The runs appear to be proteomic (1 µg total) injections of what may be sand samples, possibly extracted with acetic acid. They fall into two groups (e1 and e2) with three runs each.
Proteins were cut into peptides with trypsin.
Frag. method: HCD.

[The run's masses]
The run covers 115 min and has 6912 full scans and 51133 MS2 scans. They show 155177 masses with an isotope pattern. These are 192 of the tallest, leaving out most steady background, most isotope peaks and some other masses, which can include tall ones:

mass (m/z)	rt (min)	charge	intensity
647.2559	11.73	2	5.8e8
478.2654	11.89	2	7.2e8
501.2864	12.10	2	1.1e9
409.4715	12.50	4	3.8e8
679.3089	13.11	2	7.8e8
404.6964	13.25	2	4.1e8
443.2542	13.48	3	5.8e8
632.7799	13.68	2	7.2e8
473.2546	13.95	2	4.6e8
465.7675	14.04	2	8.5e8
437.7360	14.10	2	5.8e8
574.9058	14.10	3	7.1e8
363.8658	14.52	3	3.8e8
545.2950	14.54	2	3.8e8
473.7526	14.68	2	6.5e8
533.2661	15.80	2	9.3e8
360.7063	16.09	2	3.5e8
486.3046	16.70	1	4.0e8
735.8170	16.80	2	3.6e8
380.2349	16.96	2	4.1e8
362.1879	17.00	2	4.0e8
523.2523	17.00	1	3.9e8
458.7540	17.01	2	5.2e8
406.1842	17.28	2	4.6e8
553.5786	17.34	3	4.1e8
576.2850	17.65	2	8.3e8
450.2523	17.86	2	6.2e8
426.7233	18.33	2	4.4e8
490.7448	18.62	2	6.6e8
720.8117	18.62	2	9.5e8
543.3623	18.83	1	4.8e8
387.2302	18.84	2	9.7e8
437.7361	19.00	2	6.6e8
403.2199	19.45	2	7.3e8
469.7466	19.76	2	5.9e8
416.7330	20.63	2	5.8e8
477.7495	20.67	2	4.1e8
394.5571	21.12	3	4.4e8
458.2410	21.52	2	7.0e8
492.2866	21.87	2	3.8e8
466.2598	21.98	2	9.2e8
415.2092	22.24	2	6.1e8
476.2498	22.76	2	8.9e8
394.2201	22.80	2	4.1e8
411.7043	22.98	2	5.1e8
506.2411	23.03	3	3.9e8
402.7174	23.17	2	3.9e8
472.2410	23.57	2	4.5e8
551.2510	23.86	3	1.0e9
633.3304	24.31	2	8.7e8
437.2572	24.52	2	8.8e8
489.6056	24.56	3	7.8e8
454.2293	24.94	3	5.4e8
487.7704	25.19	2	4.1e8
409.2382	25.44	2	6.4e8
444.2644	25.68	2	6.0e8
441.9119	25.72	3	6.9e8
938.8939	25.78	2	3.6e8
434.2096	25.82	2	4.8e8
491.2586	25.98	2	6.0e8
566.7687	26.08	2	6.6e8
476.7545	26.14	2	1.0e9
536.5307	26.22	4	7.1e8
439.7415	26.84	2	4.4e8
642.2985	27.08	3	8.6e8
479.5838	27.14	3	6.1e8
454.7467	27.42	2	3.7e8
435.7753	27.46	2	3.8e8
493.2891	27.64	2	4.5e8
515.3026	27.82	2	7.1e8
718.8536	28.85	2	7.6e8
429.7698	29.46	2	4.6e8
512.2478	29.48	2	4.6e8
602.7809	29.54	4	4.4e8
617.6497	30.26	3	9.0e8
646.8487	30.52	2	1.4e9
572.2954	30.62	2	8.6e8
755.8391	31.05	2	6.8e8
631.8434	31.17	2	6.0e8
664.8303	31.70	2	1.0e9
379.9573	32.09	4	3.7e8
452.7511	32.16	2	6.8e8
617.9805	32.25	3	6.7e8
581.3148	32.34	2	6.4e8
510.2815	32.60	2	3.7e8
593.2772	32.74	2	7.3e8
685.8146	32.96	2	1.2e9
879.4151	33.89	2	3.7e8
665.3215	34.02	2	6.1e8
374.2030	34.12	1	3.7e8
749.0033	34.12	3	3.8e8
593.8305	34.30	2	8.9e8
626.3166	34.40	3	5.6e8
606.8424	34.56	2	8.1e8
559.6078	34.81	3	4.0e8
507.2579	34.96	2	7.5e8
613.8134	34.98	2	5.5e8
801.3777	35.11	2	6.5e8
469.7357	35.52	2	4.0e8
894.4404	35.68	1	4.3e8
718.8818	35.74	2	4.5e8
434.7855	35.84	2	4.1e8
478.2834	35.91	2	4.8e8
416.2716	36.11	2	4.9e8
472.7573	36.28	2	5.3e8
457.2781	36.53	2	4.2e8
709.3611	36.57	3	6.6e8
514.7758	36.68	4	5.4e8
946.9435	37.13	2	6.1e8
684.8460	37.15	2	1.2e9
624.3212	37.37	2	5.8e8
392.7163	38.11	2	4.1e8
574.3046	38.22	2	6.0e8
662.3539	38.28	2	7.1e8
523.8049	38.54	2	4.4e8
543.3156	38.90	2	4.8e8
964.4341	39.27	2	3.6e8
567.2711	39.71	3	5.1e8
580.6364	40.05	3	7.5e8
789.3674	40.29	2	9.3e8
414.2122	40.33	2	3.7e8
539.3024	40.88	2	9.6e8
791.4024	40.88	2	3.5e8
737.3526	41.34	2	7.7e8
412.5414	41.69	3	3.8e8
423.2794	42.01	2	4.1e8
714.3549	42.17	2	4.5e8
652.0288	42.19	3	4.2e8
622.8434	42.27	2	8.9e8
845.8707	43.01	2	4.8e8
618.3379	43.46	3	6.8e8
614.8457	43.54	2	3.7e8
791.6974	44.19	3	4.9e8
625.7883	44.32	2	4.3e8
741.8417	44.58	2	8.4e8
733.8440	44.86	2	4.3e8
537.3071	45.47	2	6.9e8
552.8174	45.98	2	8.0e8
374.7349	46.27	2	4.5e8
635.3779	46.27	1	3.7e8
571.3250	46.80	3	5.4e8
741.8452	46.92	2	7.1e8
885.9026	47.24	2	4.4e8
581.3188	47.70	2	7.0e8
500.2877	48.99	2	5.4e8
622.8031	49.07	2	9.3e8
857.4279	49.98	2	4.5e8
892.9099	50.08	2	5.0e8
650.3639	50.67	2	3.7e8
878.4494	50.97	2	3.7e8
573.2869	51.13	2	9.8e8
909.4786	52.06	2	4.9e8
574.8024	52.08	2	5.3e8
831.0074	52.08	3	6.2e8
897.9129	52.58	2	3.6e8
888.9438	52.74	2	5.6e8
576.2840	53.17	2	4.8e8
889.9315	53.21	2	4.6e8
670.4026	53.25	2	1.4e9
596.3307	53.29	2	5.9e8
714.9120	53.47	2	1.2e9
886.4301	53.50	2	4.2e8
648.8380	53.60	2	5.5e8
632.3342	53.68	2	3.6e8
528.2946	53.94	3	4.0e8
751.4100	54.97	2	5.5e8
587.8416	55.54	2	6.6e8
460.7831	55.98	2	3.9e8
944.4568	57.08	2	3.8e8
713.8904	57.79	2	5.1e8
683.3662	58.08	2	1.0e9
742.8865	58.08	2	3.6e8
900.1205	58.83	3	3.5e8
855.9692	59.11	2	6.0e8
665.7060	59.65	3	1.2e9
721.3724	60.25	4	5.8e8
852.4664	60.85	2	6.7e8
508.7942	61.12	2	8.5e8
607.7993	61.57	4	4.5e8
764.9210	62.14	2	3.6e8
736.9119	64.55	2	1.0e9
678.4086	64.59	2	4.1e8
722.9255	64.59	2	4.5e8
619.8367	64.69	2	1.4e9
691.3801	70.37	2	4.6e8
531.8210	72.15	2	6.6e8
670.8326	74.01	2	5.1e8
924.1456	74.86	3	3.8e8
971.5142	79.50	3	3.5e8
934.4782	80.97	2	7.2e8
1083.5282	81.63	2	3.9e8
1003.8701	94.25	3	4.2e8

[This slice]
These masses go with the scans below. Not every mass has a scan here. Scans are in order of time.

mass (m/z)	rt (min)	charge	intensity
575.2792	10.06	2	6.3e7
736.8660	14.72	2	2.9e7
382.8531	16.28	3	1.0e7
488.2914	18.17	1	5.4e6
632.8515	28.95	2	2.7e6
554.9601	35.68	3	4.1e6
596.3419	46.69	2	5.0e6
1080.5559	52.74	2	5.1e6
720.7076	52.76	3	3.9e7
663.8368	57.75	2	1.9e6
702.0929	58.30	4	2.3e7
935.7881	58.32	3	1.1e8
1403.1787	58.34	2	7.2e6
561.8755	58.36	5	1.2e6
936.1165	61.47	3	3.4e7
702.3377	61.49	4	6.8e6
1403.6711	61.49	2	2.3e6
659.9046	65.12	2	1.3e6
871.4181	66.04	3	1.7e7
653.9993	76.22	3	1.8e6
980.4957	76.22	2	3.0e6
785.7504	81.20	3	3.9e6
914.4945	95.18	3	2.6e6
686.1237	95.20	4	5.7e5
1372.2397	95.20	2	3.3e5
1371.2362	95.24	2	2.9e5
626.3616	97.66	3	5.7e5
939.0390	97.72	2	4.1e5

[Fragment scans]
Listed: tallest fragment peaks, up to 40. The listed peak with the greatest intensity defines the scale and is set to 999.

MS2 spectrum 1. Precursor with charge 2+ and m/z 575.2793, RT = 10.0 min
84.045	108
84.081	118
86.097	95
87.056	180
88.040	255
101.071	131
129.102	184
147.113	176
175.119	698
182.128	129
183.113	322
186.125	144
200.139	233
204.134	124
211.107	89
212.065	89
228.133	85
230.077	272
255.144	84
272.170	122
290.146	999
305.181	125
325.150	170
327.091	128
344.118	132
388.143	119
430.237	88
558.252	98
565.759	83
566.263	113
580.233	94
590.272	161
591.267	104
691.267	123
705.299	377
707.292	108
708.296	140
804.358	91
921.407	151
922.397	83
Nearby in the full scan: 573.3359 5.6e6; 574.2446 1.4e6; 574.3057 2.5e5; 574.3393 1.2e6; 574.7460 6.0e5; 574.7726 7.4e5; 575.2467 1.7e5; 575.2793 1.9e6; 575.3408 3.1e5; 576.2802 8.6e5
Proposed peptide: QVNVQC(cam)DTGK with an M+1 precursor
Reliability: strong, 90%
Identified fragments:
84.045	108	imm Q-NH3
84.081	118	imm K-NH3
86.097	95	?
87.056	180	imm N
88.040	255	imm D
101.071	131	a1+
129.102	184	y1-H2O+
147.113	176	y1+
175.119	698	?
182.128	129	?
183.113	322	?
186.125	144	y2-H2O+
200.139	233	a2+
204.134	124	y2+
211.107	89	b2-NH3+
212.065	89	?
228.133	85	b2+
230.077	272	?
255.144	84	?
272.170	122	?
290.146	999	?
305.181	125	y3+
325.150	170	b3-NH3+
327.091	128	?
344.118	132	?
388.143	119	?
430.237	88	?
558.252	98	?
565.759	83	parent-H2O++
566.263	113	parent-NH3++
580.233	94	y5+
590.272	161	?
591.267	104	?
691.267	123	y6-NH3+
705.299	377	?
707.292	108	?
708.296	140	y6+
804.358	91	?
921.407	151	y8+
922.397	83	?

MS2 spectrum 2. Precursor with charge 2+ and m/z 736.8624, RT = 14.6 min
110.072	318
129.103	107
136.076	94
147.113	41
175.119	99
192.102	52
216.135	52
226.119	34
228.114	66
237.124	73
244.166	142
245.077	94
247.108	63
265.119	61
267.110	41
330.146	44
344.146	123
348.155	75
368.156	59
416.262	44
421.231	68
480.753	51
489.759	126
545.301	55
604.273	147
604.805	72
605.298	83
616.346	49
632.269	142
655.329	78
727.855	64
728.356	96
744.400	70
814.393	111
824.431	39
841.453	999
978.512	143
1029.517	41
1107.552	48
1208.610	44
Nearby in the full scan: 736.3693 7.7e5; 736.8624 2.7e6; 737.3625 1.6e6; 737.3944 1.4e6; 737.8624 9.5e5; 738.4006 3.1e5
Proposed peptide: YTTEHPQAEQIR
Reliability: very strong, 99%
Identified fragments:
110.072	318	imm H
129.103	107	?
136.076	94	imm Y
147.113	41	?
175.119	99	y1+
192.102	52	?
216.135	52	?
226.119	34	int PQ
228.114	66	?
237.124	73	a2+
244.166	142	?
245.077	94	?
247.108	63	b2-H2O+
265.119	61	b2+
267.110	41	int EH
330.146	44	?
344.146	123	?
348.155	75	b3-H2O+
368.156	59	int TEH
416.262	44	y3+
421.231	68	y7++
480.753	51	y8-H2O++
489.759	126	y8++
545.301	55	y4+
604.273	147	a5+
604.805	72	y10++
605.298	83	?
616.346	49	y5+
632.269	142	b5+
655.329	78	y11++
727.855	64	parent-H2O++
728.356	96	parent-H2O++ isotope
744.400	70	y6+
814.393	111	?
824.431	39	y7-NH3+
841.453	999	y7+
978.512	143	y8+
1029.517	41	?
1107.552	48	y9+
1208.610	44	y10+

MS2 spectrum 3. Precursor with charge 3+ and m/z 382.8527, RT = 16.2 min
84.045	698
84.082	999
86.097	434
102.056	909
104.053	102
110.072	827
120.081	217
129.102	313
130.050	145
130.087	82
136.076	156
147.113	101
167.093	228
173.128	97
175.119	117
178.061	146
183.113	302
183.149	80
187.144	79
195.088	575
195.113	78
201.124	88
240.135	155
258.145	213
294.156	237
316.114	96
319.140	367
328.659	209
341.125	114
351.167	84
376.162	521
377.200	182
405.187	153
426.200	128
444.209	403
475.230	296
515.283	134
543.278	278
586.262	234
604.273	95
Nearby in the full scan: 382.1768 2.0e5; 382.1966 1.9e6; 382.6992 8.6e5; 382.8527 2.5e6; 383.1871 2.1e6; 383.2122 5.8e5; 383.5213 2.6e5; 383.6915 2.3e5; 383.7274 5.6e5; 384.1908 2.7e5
Proposed peptide: KEGEVEVGHY
Reliability: very strong, 99%
Identified fragments:
84.045	698	imm E-H2O
84.082	999	imm K-NH3
86.097	434	?
102.056	909	imm E
104.053	102	?
110.072	827	imm H
120.081	217	?
129.102	313	?
130.050	145	?
130.087	82	?
136.076	156	imm Y
147.113	101	?
167.093	228	?
173.128	97	?
175.119	117	?
178.061	146	?
183.113	302	?
183.149	80	?
187.144	79	?
195.088	575	?
195.113	78	?
201.124	88	?
240.135	155	b2-H2O+
258.145	213	b2+
294.156	237	int VGH
316.114	96	int EGE
319.140	367	y2+
328.659	209	?
341.125	114	?
351.167	84	?
376.162	521	y3+
377.200	182	?
405.187	153	?
426.200	128	b4-H2O+
444.209	403	b4+
475.230	296	y4+
515.283	134	a5+
543.278	278	b5+
586.262	234	y5-H2O+
604.273	95	y5+

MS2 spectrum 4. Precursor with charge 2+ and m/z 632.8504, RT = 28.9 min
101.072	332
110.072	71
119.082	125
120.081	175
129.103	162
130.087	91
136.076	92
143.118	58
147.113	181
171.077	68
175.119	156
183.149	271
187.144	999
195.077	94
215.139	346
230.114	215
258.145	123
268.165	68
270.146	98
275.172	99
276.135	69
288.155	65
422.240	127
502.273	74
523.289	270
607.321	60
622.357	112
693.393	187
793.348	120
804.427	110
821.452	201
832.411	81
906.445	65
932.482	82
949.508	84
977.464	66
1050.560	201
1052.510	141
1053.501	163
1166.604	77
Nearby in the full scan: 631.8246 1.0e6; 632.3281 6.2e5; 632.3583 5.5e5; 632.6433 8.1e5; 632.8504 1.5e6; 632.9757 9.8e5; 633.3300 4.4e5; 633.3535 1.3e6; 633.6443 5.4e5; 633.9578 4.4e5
Proposed peptide: TLTQQAVTFQK
Reliability: very strong, 99%
Identified fragments:
101.072	332	imm Q
110.072	71	?
119.082	125	?
120.081	175	imm F
129.103	162	y1-H2O+
130.087	91	y1-NH3+
136.076	92	?
143.118	58	?
147.113	181	y1+
171.077	68	?
175.119	156	?
183.149	271	?
187.144	999	a2+
195.077	94	?
215.139	346	b2+
230.114	215	int TQ
258.145	123	y2-NH3+
268.165	68	?
270.146	98	?
275.172	99	y2+
276.135	69	int FQ
288.155	65	?
422.240	127	y3+
502.273	74	?
523.289	270	y4+
607.321	60	?
622.357	112	y5+
693.393	187	y6+
793.348	120	?
804.427	110	y7-NH3+
821.452	201	y7+
832.411	81	?
906.445	65	?
932.482	82	y8-NH3+
949.508	84	y8+
977.464	66	?
1050.560	201	y9+
1052.510	141	?
1053.501	163	?
1166.604	77	?

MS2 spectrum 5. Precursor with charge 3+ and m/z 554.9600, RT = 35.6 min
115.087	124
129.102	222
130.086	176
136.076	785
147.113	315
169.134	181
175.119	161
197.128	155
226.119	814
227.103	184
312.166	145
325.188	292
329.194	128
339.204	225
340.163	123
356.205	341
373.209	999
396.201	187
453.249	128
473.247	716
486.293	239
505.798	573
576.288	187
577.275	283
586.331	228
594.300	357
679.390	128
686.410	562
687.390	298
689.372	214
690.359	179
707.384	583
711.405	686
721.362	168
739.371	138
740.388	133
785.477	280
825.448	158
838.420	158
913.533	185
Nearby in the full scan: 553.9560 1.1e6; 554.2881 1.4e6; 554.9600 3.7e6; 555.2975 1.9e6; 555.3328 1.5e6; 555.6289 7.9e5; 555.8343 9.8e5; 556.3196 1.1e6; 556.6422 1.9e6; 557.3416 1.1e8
Proposed peptide: QAHSLGLMNPQIPEK
Reliability: very strong, 99%
Identified fragments:
115.087	124	?
129.102	222	y1-H2O+
130.086	176	y1-NH3+
136.076	785	?
147.113	315	y1+
169.134	181	?
175.119	161	?
197.128	155	?
226.119	814	int PQ
227.103	184	int PE
312.166	145	?
325.188	292	?
329.194	128	?
339.204	225	int PQI
340.163	123	int NPQ
356.205	341	y6++
373.209	999	y3+
396.201	187	?
453.249	128	int NPQI
473.247	716	?
486.293	239	y4+
505.798	573	?
576.288	187	b6-H2O+
577.275	283	b6-NH3+
586.331	228	?
594.300	357	b6+
679.390	128	a7+
686.410	562	?
687.390	298	?
689.372	214	b7-H2O+
690.359	179	b7-NH3+
707.384	583	b7+
711.405	686	y6+
721.362	168	?
739.371	138	?
740.388	133	?
785.477	280	?
825.448	158	y7+
838.420	158	b8+
913.533	185	?
Probably co-isolated: VPQVPETVLK [z=2] - 197.13 b2+, 325.19 b3+, 686.41 y6+, 785.48 y7+, 913.53 y8+

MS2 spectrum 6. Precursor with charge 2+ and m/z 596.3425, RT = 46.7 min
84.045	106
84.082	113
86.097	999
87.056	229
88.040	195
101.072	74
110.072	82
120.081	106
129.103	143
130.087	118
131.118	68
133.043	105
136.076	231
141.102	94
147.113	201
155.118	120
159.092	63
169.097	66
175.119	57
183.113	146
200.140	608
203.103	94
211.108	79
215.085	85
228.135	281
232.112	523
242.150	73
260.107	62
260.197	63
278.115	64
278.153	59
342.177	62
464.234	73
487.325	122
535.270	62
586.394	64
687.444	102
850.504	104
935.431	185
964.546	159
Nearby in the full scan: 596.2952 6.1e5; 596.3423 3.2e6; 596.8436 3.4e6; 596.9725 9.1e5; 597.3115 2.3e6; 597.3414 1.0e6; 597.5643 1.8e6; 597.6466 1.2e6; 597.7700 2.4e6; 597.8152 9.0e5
Proposed peptide: NLNYTVGGLIK
Reliability: very strong, 99%
Identified fragments:
84.045	106	?
84.082	113	imm K-NH3
86.097	999	imm L/I
87.056	229	a1+
88.040	195	?
101.072	74	?
110.072	82	?
120.081	106	?
129.103	143	y1-H2O+
130.087	118	y1-NH3+
131.118	68	?
133.043	105	?
136.076	231	imm Y
141.102	94	?
147.113	201	y1+
155.118	120	?
159.092	63	?
169.097	66	?
175.119	57	?
183.113	146	?
200.140	608	a2+
203.103	94	?
211.108	79	b2-NH3+
215.085	85	?
228.135	281	b2+
232.112	523	?
242.150	73	?
260.107	62	?
260.197	63	y2+
278.115	64	int NY
278.153	59	?
342.177	62	b3+
464.234	73	?
487.325	122	y5+
535.270	62	?
586.394	64	y6+
687.444	102	y7+
850.504	104	y8+
935.431	185	?
964.546	159	y9+

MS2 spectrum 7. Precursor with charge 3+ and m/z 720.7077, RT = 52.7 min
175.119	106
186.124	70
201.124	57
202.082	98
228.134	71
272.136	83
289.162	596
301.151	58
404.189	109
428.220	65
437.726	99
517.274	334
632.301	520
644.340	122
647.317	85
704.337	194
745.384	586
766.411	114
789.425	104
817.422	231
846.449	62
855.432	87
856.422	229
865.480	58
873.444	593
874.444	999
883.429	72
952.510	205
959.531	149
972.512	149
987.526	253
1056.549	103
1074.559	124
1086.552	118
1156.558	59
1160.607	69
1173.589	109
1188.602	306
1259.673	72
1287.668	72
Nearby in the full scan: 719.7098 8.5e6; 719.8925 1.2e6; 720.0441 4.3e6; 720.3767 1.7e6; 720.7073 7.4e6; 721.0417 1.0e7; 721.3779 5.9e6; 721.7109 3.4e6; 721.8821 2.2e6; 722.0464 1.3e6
Proposed peptide: RPYTEGLGLSNVQIDLDNR
Reliability: very strong, 99%
Identified fragments:
175.119	106	y1+
186.124	70	?
201.124	57	int LS
202.082	98	int SN
228.134	71	int VQ
272.136	83	y2-NH3+
289.162	596	y2+
301.151	58	int SNV
404.189	109	y3+
428.220	65	y7-H2O++
437.726	99	b8++
517.274	334	y4+
632.301	520	y5+
644.340	122	b12++
647.317	85	b5+
704.337	194	b6+
745.384	586	y6+
766.411	114	?
789.425	104	a7+
817.422	231	b7+
846.449	62	a8+
855.432	87	y7-H2O+
856.422	229	?
865.480	58	?
873.444	593	y7+
874.444	999	b8+
883.429	72	?
952.510	205	?
959.531	149	a9+
972.512	149	y8+
987.526	253	b9+
1056.549	103	b10-H2O+
1074.559	124	b10+
1086.552	118	y9+
1156.558	59	y10-NH3+
1160.607	69	a11+
1173.589	109	y10+
1188.602	306	b11+
1259.673	72	a12+
1287.668	72	b12+

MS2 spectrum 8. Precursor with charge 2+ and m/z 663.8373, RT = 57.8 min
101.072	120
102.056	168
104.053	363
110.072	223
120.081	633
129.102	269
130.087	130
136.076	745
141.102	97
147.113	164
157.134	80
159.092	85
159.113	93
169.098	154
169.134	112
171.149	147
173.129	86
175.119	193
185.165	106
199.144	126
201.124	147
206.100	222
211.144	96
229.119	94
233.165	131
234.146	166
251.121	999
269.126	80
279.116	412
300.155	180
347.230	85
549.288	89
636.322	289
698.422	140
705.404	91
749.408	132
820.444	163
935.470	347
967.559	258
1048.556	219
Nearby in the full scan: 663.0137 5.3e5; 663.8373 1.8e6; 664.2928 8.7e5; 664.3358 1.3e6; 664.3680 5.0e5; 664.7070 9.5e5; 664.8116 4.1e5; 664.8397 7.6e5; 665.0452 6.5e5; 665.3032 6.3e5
Proposed peptide: MFIDAISSDISK
Reliability: very strong, 99%
Identified fragments:
101.072	120	?
102.056	168	?
104.053	363	imm M
110.072	223	?
120.081	633	imm F
129.102	269	y1-H2O+
130.087	130	y1-NH3+
136.076	745	?
141.102	97	?
147.113	164	y1+
157.134	80	?
159.092	85	?
159.113	93	?
169.098	154	?
169.134	112	?
171.149	147	?
173.129	86	int IS-CO
175.119	193	?
185.165	106	?
199.144	126	?
201.124	147	int IS
206.100	222	?
211.144	96	?
229.119	94	int ID
233.165	131	?
234.146	166	y2+
251.121	999	a2+
269.126	80	?
279.116	412	b2+
300.155	180	int IDA
347.230	85	y3+
549.288	89	y5+
636.322	289	y6+
698.422	140	?
705.404	91	?
749.408	132	y7+
820.444	163	y8+
935.470	347	y9+
967.559	258	?
1048.556	219	y10+

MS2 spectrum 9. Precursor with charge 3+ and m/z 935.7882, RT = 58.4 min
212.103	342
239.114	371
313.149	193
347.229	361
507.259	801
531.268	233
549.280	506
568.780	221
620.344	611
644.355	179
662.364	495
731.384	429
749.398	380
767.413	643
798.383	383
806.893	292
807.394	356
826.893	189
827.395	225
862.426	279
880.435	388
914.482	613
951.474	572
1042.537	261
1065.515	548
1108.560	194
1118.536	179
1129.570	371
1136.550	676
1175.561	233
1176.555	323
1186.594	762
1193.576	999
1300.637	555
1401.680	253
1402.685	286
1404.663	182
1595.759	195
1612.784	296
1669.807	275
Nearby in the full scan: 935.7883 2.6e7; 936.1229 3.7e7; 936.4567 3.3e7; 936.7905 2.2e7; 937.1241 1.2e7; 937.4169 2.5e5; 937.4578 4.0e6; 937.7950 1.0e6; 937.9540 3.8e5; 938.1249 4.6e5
Proposed peptide: HTGPGVLSMANAGPNTNGSQFFLC(cam)TVK
Reliability: very strong, 99%
Identified fragments:
212.103	342	int PN
239.114	371	b2+
313.149	193	int PNT
347.229	361	y3+
507.259	801	y4+
531.268	233	b6-H2O+
549.280	506	b6+
568.780	221	b12++
620.344	611	y5+
644.355	179	b7-H2O+
662.364	495	b7+
731.384	429	b8-H2O+
749.398	380	b8+
767.413	643	y6+
798.383	383	y14-NH3++
806.893	292	y14++
807.394	356	y14++ isotope
826.893	189	y15-NH3++
827.395	225	y15-NH3++ isotope
862.426	279	b9-H2O+
880.435	388	b9+
914.482	613	y7+
951.474	572	b10+
1042.537	261	y8+
1065.515	548	b11+
1108.560	194	a12+
1118.536	179	b12-H2O+
1129.570	371	y9+
1136.550	676	b12+
1175.561	233	b13-H2O+
1176.555	323	b13-NH3+
1186.594	762	y10+
1193.576	999	b13+
1300.637	555	y11+
1401.680	253	y12+
1402.685	286	y12+ isotope
1404.663	182	b15+
1595.759	195	y14-NH3+
1612.784	296	y14+
1669.807	275	y15+

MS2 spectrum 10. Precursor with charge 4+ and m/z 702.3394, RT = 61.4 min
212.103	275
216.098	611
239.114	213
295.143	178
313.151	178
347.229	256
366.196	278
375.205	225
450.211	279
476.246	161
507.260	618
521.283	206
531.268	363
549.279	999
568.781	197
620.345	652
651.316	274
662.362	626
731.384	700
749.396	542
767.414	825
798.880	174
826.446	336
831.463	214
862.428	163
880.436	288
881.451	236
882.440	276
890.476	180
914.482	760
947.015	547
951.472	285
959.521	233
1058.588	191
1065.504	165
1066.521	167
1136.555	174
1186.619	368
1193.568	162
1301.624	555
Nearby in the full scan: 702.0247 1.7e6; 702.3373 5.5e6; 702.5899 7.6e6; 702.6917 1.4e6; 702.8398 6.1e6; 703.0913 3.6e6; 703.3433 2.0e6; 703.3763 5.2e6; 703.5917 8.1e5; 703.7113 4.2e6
Compared with scan 9, the neutral mass is about 0.99 Da heavier. The peaks in common include that scan's b12+, b12++, b13+, y3+, y4+, y5+, y6+ and y7+. Shifted by that mass: that scan's y11+ to 1301.62.
Proposed peptide: HTGPGVLSMANAGPNTN(deam)GSQFFLC(cam)TVK
Reliability: strong, 90%
Identified fragments:
212.103	275	int PN
216.098	611	int NT
239.114	213	b2+
295.143	178	int FF
313.151	178	int PNT
347.229	256	y3+
366.196	278	b8-H2O++
375.205	225	b8++
450.211	279	b5+
476.246	161	?
507.260	618	y4+
521.283	206	a6+
531.268	363	b6-H2O+
549.279	999	b6+
568.781	197	b12++
620.345	652	y5+
651.316	274	y11++
662.362	626	b7+
731.384	700	b8-H2O+
749.396	542	b8+
767.414	825	y6+
798.880	174	y14-NH3++
826.446	336	?
831.463	214	?
862.428	163	b9-H2O+
880.436	288	b9+
881.451	236	?
882.440	276	?
890.476	180	?
914.482	760	y7+
947.015	547	?
951.472	285	b10+
959.521	233	?
1058.588	191	?
1065.504	165	?
1066.521	167	?
1136.555	174	b12+
1186.619	368	?
1193.568	162	b13+
1301.624	555	y11+

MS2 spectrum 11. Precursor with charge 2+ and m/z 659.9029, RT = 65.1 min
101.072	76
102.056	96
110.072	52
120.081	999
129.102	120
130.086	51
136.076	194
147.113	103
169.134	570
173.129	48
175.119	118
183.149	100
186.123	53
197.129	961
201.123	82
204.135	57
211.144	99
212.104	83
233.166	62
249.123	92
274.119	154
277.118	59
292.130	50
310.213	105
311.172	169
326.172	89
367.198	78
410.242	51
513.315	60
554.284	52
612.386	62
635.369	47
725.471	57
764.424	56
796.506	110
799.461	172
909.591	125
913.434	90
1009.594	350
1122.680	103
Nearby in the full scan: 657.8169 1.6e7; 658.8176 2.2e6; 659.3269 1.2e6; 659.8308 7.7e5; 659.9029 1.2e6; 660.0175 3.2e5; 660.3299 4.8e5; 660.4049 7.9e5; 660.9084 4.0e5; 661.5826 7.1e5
Proposed peptide: PVIPLPDLVEVK
Reliability: moderate, 75%
Identified fragments:
101.072	76	?
102.056	96	imm E
110.072	52	?
120.081	999	?
129.102	120	y1-H2O+
130.086	51	y1-NH3+
136.076	194	?
147.113	103	y1+
169.134	570	a2+
173.129	48	?
175.119	118	?
183.149	100	?
186.123	53	?
197.129	961	b2+
201.123	82	?
204.135	57	?
211.144	99	?
212.104	83	?
233.166	62	?
249.123	92	?
274.119	154	?
277.118	59	?
292.130	50	?
310.213	105	b3+
311.172	169	?
326.172	89	int LPD
367.198	78	?
410.242	51	?
513.315	60	?
554.284	52	int PDLVE
612.386	62	?
635.369	47	?
725.471	57	?
764.424	56	?
796.506	110	?
799.461	172	y7+
909.591	125	?
913.434	90	?
1009.594	350	y9+
1122.680	103	y10+

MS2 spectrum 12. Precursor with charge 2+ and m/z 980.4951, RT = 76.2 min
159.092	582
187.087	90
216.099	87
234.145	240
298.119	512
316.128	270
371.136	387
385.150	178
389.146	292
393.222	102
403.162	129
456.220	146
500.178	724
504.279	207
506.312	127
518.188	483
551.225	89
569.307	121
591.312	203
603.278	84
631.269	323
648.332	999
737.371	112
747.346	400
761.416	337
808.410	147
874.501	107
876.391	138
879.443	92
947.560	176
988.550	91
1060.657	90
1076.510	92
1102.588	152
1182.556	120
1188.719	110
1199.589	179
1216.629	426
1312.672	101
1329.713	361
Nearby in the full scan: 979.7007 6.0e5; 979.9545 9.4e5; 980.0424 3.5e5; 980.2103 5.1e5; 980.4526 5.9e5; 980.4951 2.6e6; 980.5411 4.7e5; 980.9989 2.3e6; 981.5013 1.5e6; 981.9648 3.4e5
Proposed peptide: (ac)-SWSDIINNNLIGSGNVSK
Reliability: very strong, 99%
Identified fragments:
159.092	582	imm W
187.087	90	?
216.099	87	?
234.145	240	y2+
298.119	512	b2-H2O+
316.128	270	b2+
371.136	387	int WSD-H2O
385.150	178	b3-H2O+
389.146	292	int WSD
393.222	102	?
403.162	129	b3+
456.220	146	int INNN
500.178	724	b4-H2O+
504.279	207	y5+
506.312	127	?
518.188	483	b4+
551.225	89	?
569.307	121	?
591.312	203	y6+
603.278	84	a5+
631.269	323	b5+
648.332	999	y7+
737.371	112	?
747.346	400	?
761.416	337	y8+
808.410	147	?
874.501	107	y9+
876.391	138	?
879.443	92	?
947.560	176	?
988.550	91	y10+
1060.657	90	?
1076.510	92	?
1102.588	152	y11+
1182.556	120	?
1188.719	110	?
1199.589	179	?
1216.629	426	y12+
1312.672	101	?
1329.713	361	y13+

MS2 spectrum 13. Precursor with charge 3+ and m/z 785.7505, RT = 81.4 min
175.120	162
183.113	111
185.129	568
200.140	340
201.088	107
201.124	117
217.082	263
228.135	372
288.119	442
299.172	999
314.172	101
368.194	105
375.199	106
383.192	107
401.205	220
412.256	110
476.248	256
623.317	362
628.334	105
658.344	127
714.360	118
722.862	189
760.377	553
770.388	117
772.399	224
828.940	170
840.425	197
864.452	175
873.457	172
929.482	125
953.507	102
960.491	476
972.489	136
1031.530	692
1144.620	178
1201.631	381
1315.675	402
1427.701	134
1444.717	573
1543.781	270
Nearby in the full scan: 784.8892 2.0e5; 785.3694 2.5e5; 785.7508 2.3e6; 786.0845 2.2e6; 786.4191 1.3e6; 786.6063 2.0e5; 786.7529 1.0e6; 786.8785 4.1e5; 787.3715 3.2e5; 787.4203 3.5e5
Proposed peptide: AINLSEALVENGLASLHFTAER
Reliability: very strong, 99%
Identified fragments:
175.120	162	y1+
183.113	111	int LS-H2O
185.129	568	b2+
200.140	340	int IN-CO
201.088	107	int EA
201.124	117	int LS
217.082	263	int SE
228.135	372	int IN
288.119	442	int SEA
299.172	999	b3+
314.172	101	int EAL
368.194	105	?
375.199	106	y3+
383.192	107	?
401.205	220	int LSEA
412.256	110	b4+
476.248	256	y4+
623.317	362	y5+
628.334	105	b6+
658.344	127	y12++
714.360	118	y13-NH3++
722.862	189	y13++
760.377	553	y6+
770.388	117	?
772.399	224	y14++
828.940	170	y15++
840.425	197	?
864.452	175	y16++
873.457	172	y7+
929.482	125	?
953.507	102	?
960.491	476	y8+
972.489	136	y18++
1031.530	692	y9+
1144.620	178	y10+
1201.631	381	y11+
1315.675	402	y12+
1427.701	134	y13-NH3+
1444.717	573	y13+
1543.781	270	y14+

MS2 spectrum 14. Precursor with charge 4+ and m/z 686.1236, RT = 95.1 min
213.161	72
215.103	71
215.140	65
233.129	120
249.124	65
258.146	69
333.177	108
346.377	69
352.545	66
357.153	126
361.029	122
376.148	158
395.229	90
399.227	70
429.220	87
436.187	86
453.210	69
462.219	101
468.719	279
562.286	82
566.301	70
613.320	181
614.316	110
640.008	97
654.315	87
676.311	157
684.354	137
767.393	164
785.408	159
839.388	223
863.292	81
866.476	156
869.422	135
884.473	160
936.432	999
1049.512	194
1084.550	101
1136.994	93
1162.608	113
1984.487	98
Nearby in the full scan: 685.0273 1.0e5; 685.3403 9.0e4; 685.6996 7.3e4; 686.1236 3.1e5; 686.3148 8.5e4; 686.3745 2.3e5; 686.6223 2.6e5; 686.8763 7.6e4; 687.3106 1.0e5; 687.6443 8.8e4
Proposed peptide: LVGEDGLTVLLNNAGILLPYDVEGEK
Reliability: strong, 90%
Identified fragments:
213.161	72	b2+
215.103	71	int DV
215.140	65	int LT
233.129	120	?
249.124	65	?
258.146	69	y2-H2O+
333.177	108	y3+
346.377	69	?
352.545	66	?
357.153	126	int NNAG
361.029	122	?
376.148	158	int PYD
395.229	90	?
399.227	70	b4+
429.220	87	?
436.187	86	?
453.210	69	?
462.219	101	y4+
468.719	279	y8++
562.286	82	?
566.301	70	?
613.320	181	?
614.316	110	?
640.008	97	?
654.315	87	?
676.311	157	y6+
684.354	137	b7+
767.393	164	b8-H2O+
785.408	159	b8+
839.388	223	y7+
863.292	81	?
866.476	156	b9-H2O+
869.422	135	?
884.473	160	b9+
936.432	999	y8+
1049.512	194	y9+
1084.550	101	?
1136.994	93	?
1162.608	113	y10+
1984.487	98	?

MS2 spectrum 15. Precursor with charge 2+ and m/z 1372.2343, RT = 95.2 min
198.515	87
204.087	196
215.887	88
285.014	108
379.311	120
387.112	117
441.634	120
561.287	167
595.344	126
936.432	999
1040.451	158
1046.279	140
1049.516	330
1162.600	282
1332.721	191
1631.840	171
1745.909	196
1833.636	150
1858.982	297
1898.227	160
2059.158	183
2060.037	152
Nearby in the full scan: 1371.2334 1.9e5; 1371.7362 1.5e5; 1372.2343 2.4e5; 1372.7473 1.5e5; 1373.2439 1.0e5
Proposed peptide: LVGEDGLTVLLN(deam)NAGILLPYDVEGEK with an M+1 precursor
Reliability: weak, 50%
Alternatives: LVGEDGLTVLLNN(deam)AGILLPYDVEGEK with an M+1 precursor, weak, 40%
Identified fragments for the leading candidate:
198.515	87	?
204.087	196	?
215.887	88	?
285.014	108	?
379.311	120	?
387.112	117	?
441.634	120	?
561.287	167	y5+
595.344	126	?
936.432	999	y8+
1040.451	158	?
1046.279	140	?
1049.516	330	y9+
1162.600	282	y10+
1332.721	191	?
1631.840	171	?
1745.909	196	y16+
1833.636	150	?
1858.982	297	y17+
1898.227	160	?
2059.158	183	?
2060.037	152	?

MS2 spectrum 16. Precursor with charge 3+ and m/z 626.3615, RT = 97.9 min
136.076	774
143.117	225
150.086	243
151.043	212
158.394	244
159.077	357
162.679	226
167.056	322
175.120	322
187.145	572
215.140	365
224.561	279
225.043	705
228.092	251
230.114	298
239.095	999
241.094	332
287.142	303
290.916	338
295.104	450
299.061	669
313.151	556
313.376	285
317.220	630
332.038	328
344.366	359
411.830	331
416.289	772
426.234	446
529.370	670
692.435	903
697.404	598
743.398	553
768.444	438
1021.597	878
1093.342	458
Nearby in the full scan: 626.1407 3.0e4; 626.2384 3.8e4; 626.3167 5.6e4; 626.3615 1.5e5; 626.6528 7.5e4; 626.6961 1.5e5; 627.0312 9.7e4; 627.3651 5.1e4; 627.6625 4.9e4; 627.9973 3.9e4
Proposed peptide: TGATIIDAIDTLYLVGLK
Reliability: strong, 90%
Identified fragments:
136.076	774	imm Y
143.117	225	?
150.086	243	?
151.043	212	?
158.394	244	?
159.077	357	b2+
162.679	226	?
167.056	322	?
175.120	322	?
187.145	572	int TI-CO
215.140	365	int TI
224.561	279	?
225.043	705	?
228.092	251	?
230.114	298	b3+
239.095	999	?
241.094	332	?
287.142	303	?
290.916	338	?
295.104	450	?
299.061	669	?
313.151	556	b4-H2O+
313.376	285	?
317.220	630	y3+
332.038	328	?
344.366	359	?
411.830	331	?
416.289	772	y4+
426.234	446	b5-H2O+
529.370	670	y5+
692.435	903	y6+
697.404	598	?
743.398	553	b8+
768.444	438	?
1021.597	878	y9+
1093.342	458	?

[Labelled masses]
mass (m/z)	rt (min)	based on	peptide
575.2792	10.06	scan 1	QVNVQC(cam)DTGK with an M+1 precursor
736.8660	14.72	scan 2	YTTEHPQAEQIR
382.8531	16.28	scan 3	KEGEVEVGHY
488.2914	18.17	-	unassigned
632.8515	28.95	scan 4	TLTQQAVTFQK
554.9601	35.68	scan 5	QAHSLGLMNPQIPEK
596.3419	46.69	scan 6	NLNYTVGGLIK
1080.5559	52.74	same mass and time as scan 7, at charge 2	RPYTEGLGLSNVQIDLDNR
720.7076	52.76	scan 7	RPYTEGLGLSNVQIDLDNR
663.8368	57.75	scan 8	MFIDAISSDISK
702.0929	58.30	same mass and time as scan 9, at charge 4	HTGPGVLSMANAGPNTNGSQFFLC(cam)TVK
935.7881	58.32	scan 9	HTGPGVLSMANAGPNTNGSQFFLC(cam)TVK
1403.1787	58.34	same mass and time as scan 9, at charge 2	HTGPGVLSMANAGPNTNGSQFFLC(cam)TVK
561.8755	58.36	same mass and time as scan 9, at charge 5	HTGPGVLSMANAGPNTNGSQFFLC(cam)TVK
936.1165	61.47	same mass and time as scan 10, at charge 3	HTGPGVLSMANAGPNTN(deam)GSQFFLC(cam)TVK
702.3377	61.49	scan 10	HTGPGVLSMANAGPNTN(deam)GSQFFLC(cam)TVK
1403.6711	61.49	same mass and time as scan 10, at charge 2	HTGPGVLSMANAGPNTN(deam)GSQFFLC(cam)TVK
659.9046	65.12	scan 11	PVIPLPDLVEVK (uncertain)
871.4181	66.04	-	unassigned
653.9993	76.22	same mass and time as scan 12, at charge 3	(ac)-SWSDIINNNLIGSGNVSK
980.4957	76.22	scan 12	(ac)-SWSDIINNNLIGSGNVSK
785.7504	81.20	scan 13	AINLSEALVENGLASLHFTAER
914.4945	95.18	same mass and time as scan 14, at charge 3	LVGEDGLTVLLNNAGILLPYDVEGEK
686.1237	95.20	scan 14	LVGEDGLTVLLNNAGILLPYDVEGEK
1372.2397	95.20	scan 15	LVGEDGLTVLLN(deam)NAGILLPYDVEGEK with an M+1 precursor (uncertain)
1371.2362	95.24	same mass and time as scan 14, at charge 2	LVGEDGLTVLLNNAGILLPYDVEGEK
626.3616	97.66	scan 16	TGATIIDAIDTLYLVGLK
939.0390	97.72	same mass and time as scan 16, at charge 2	TGATIIDAIDTLYLVGLK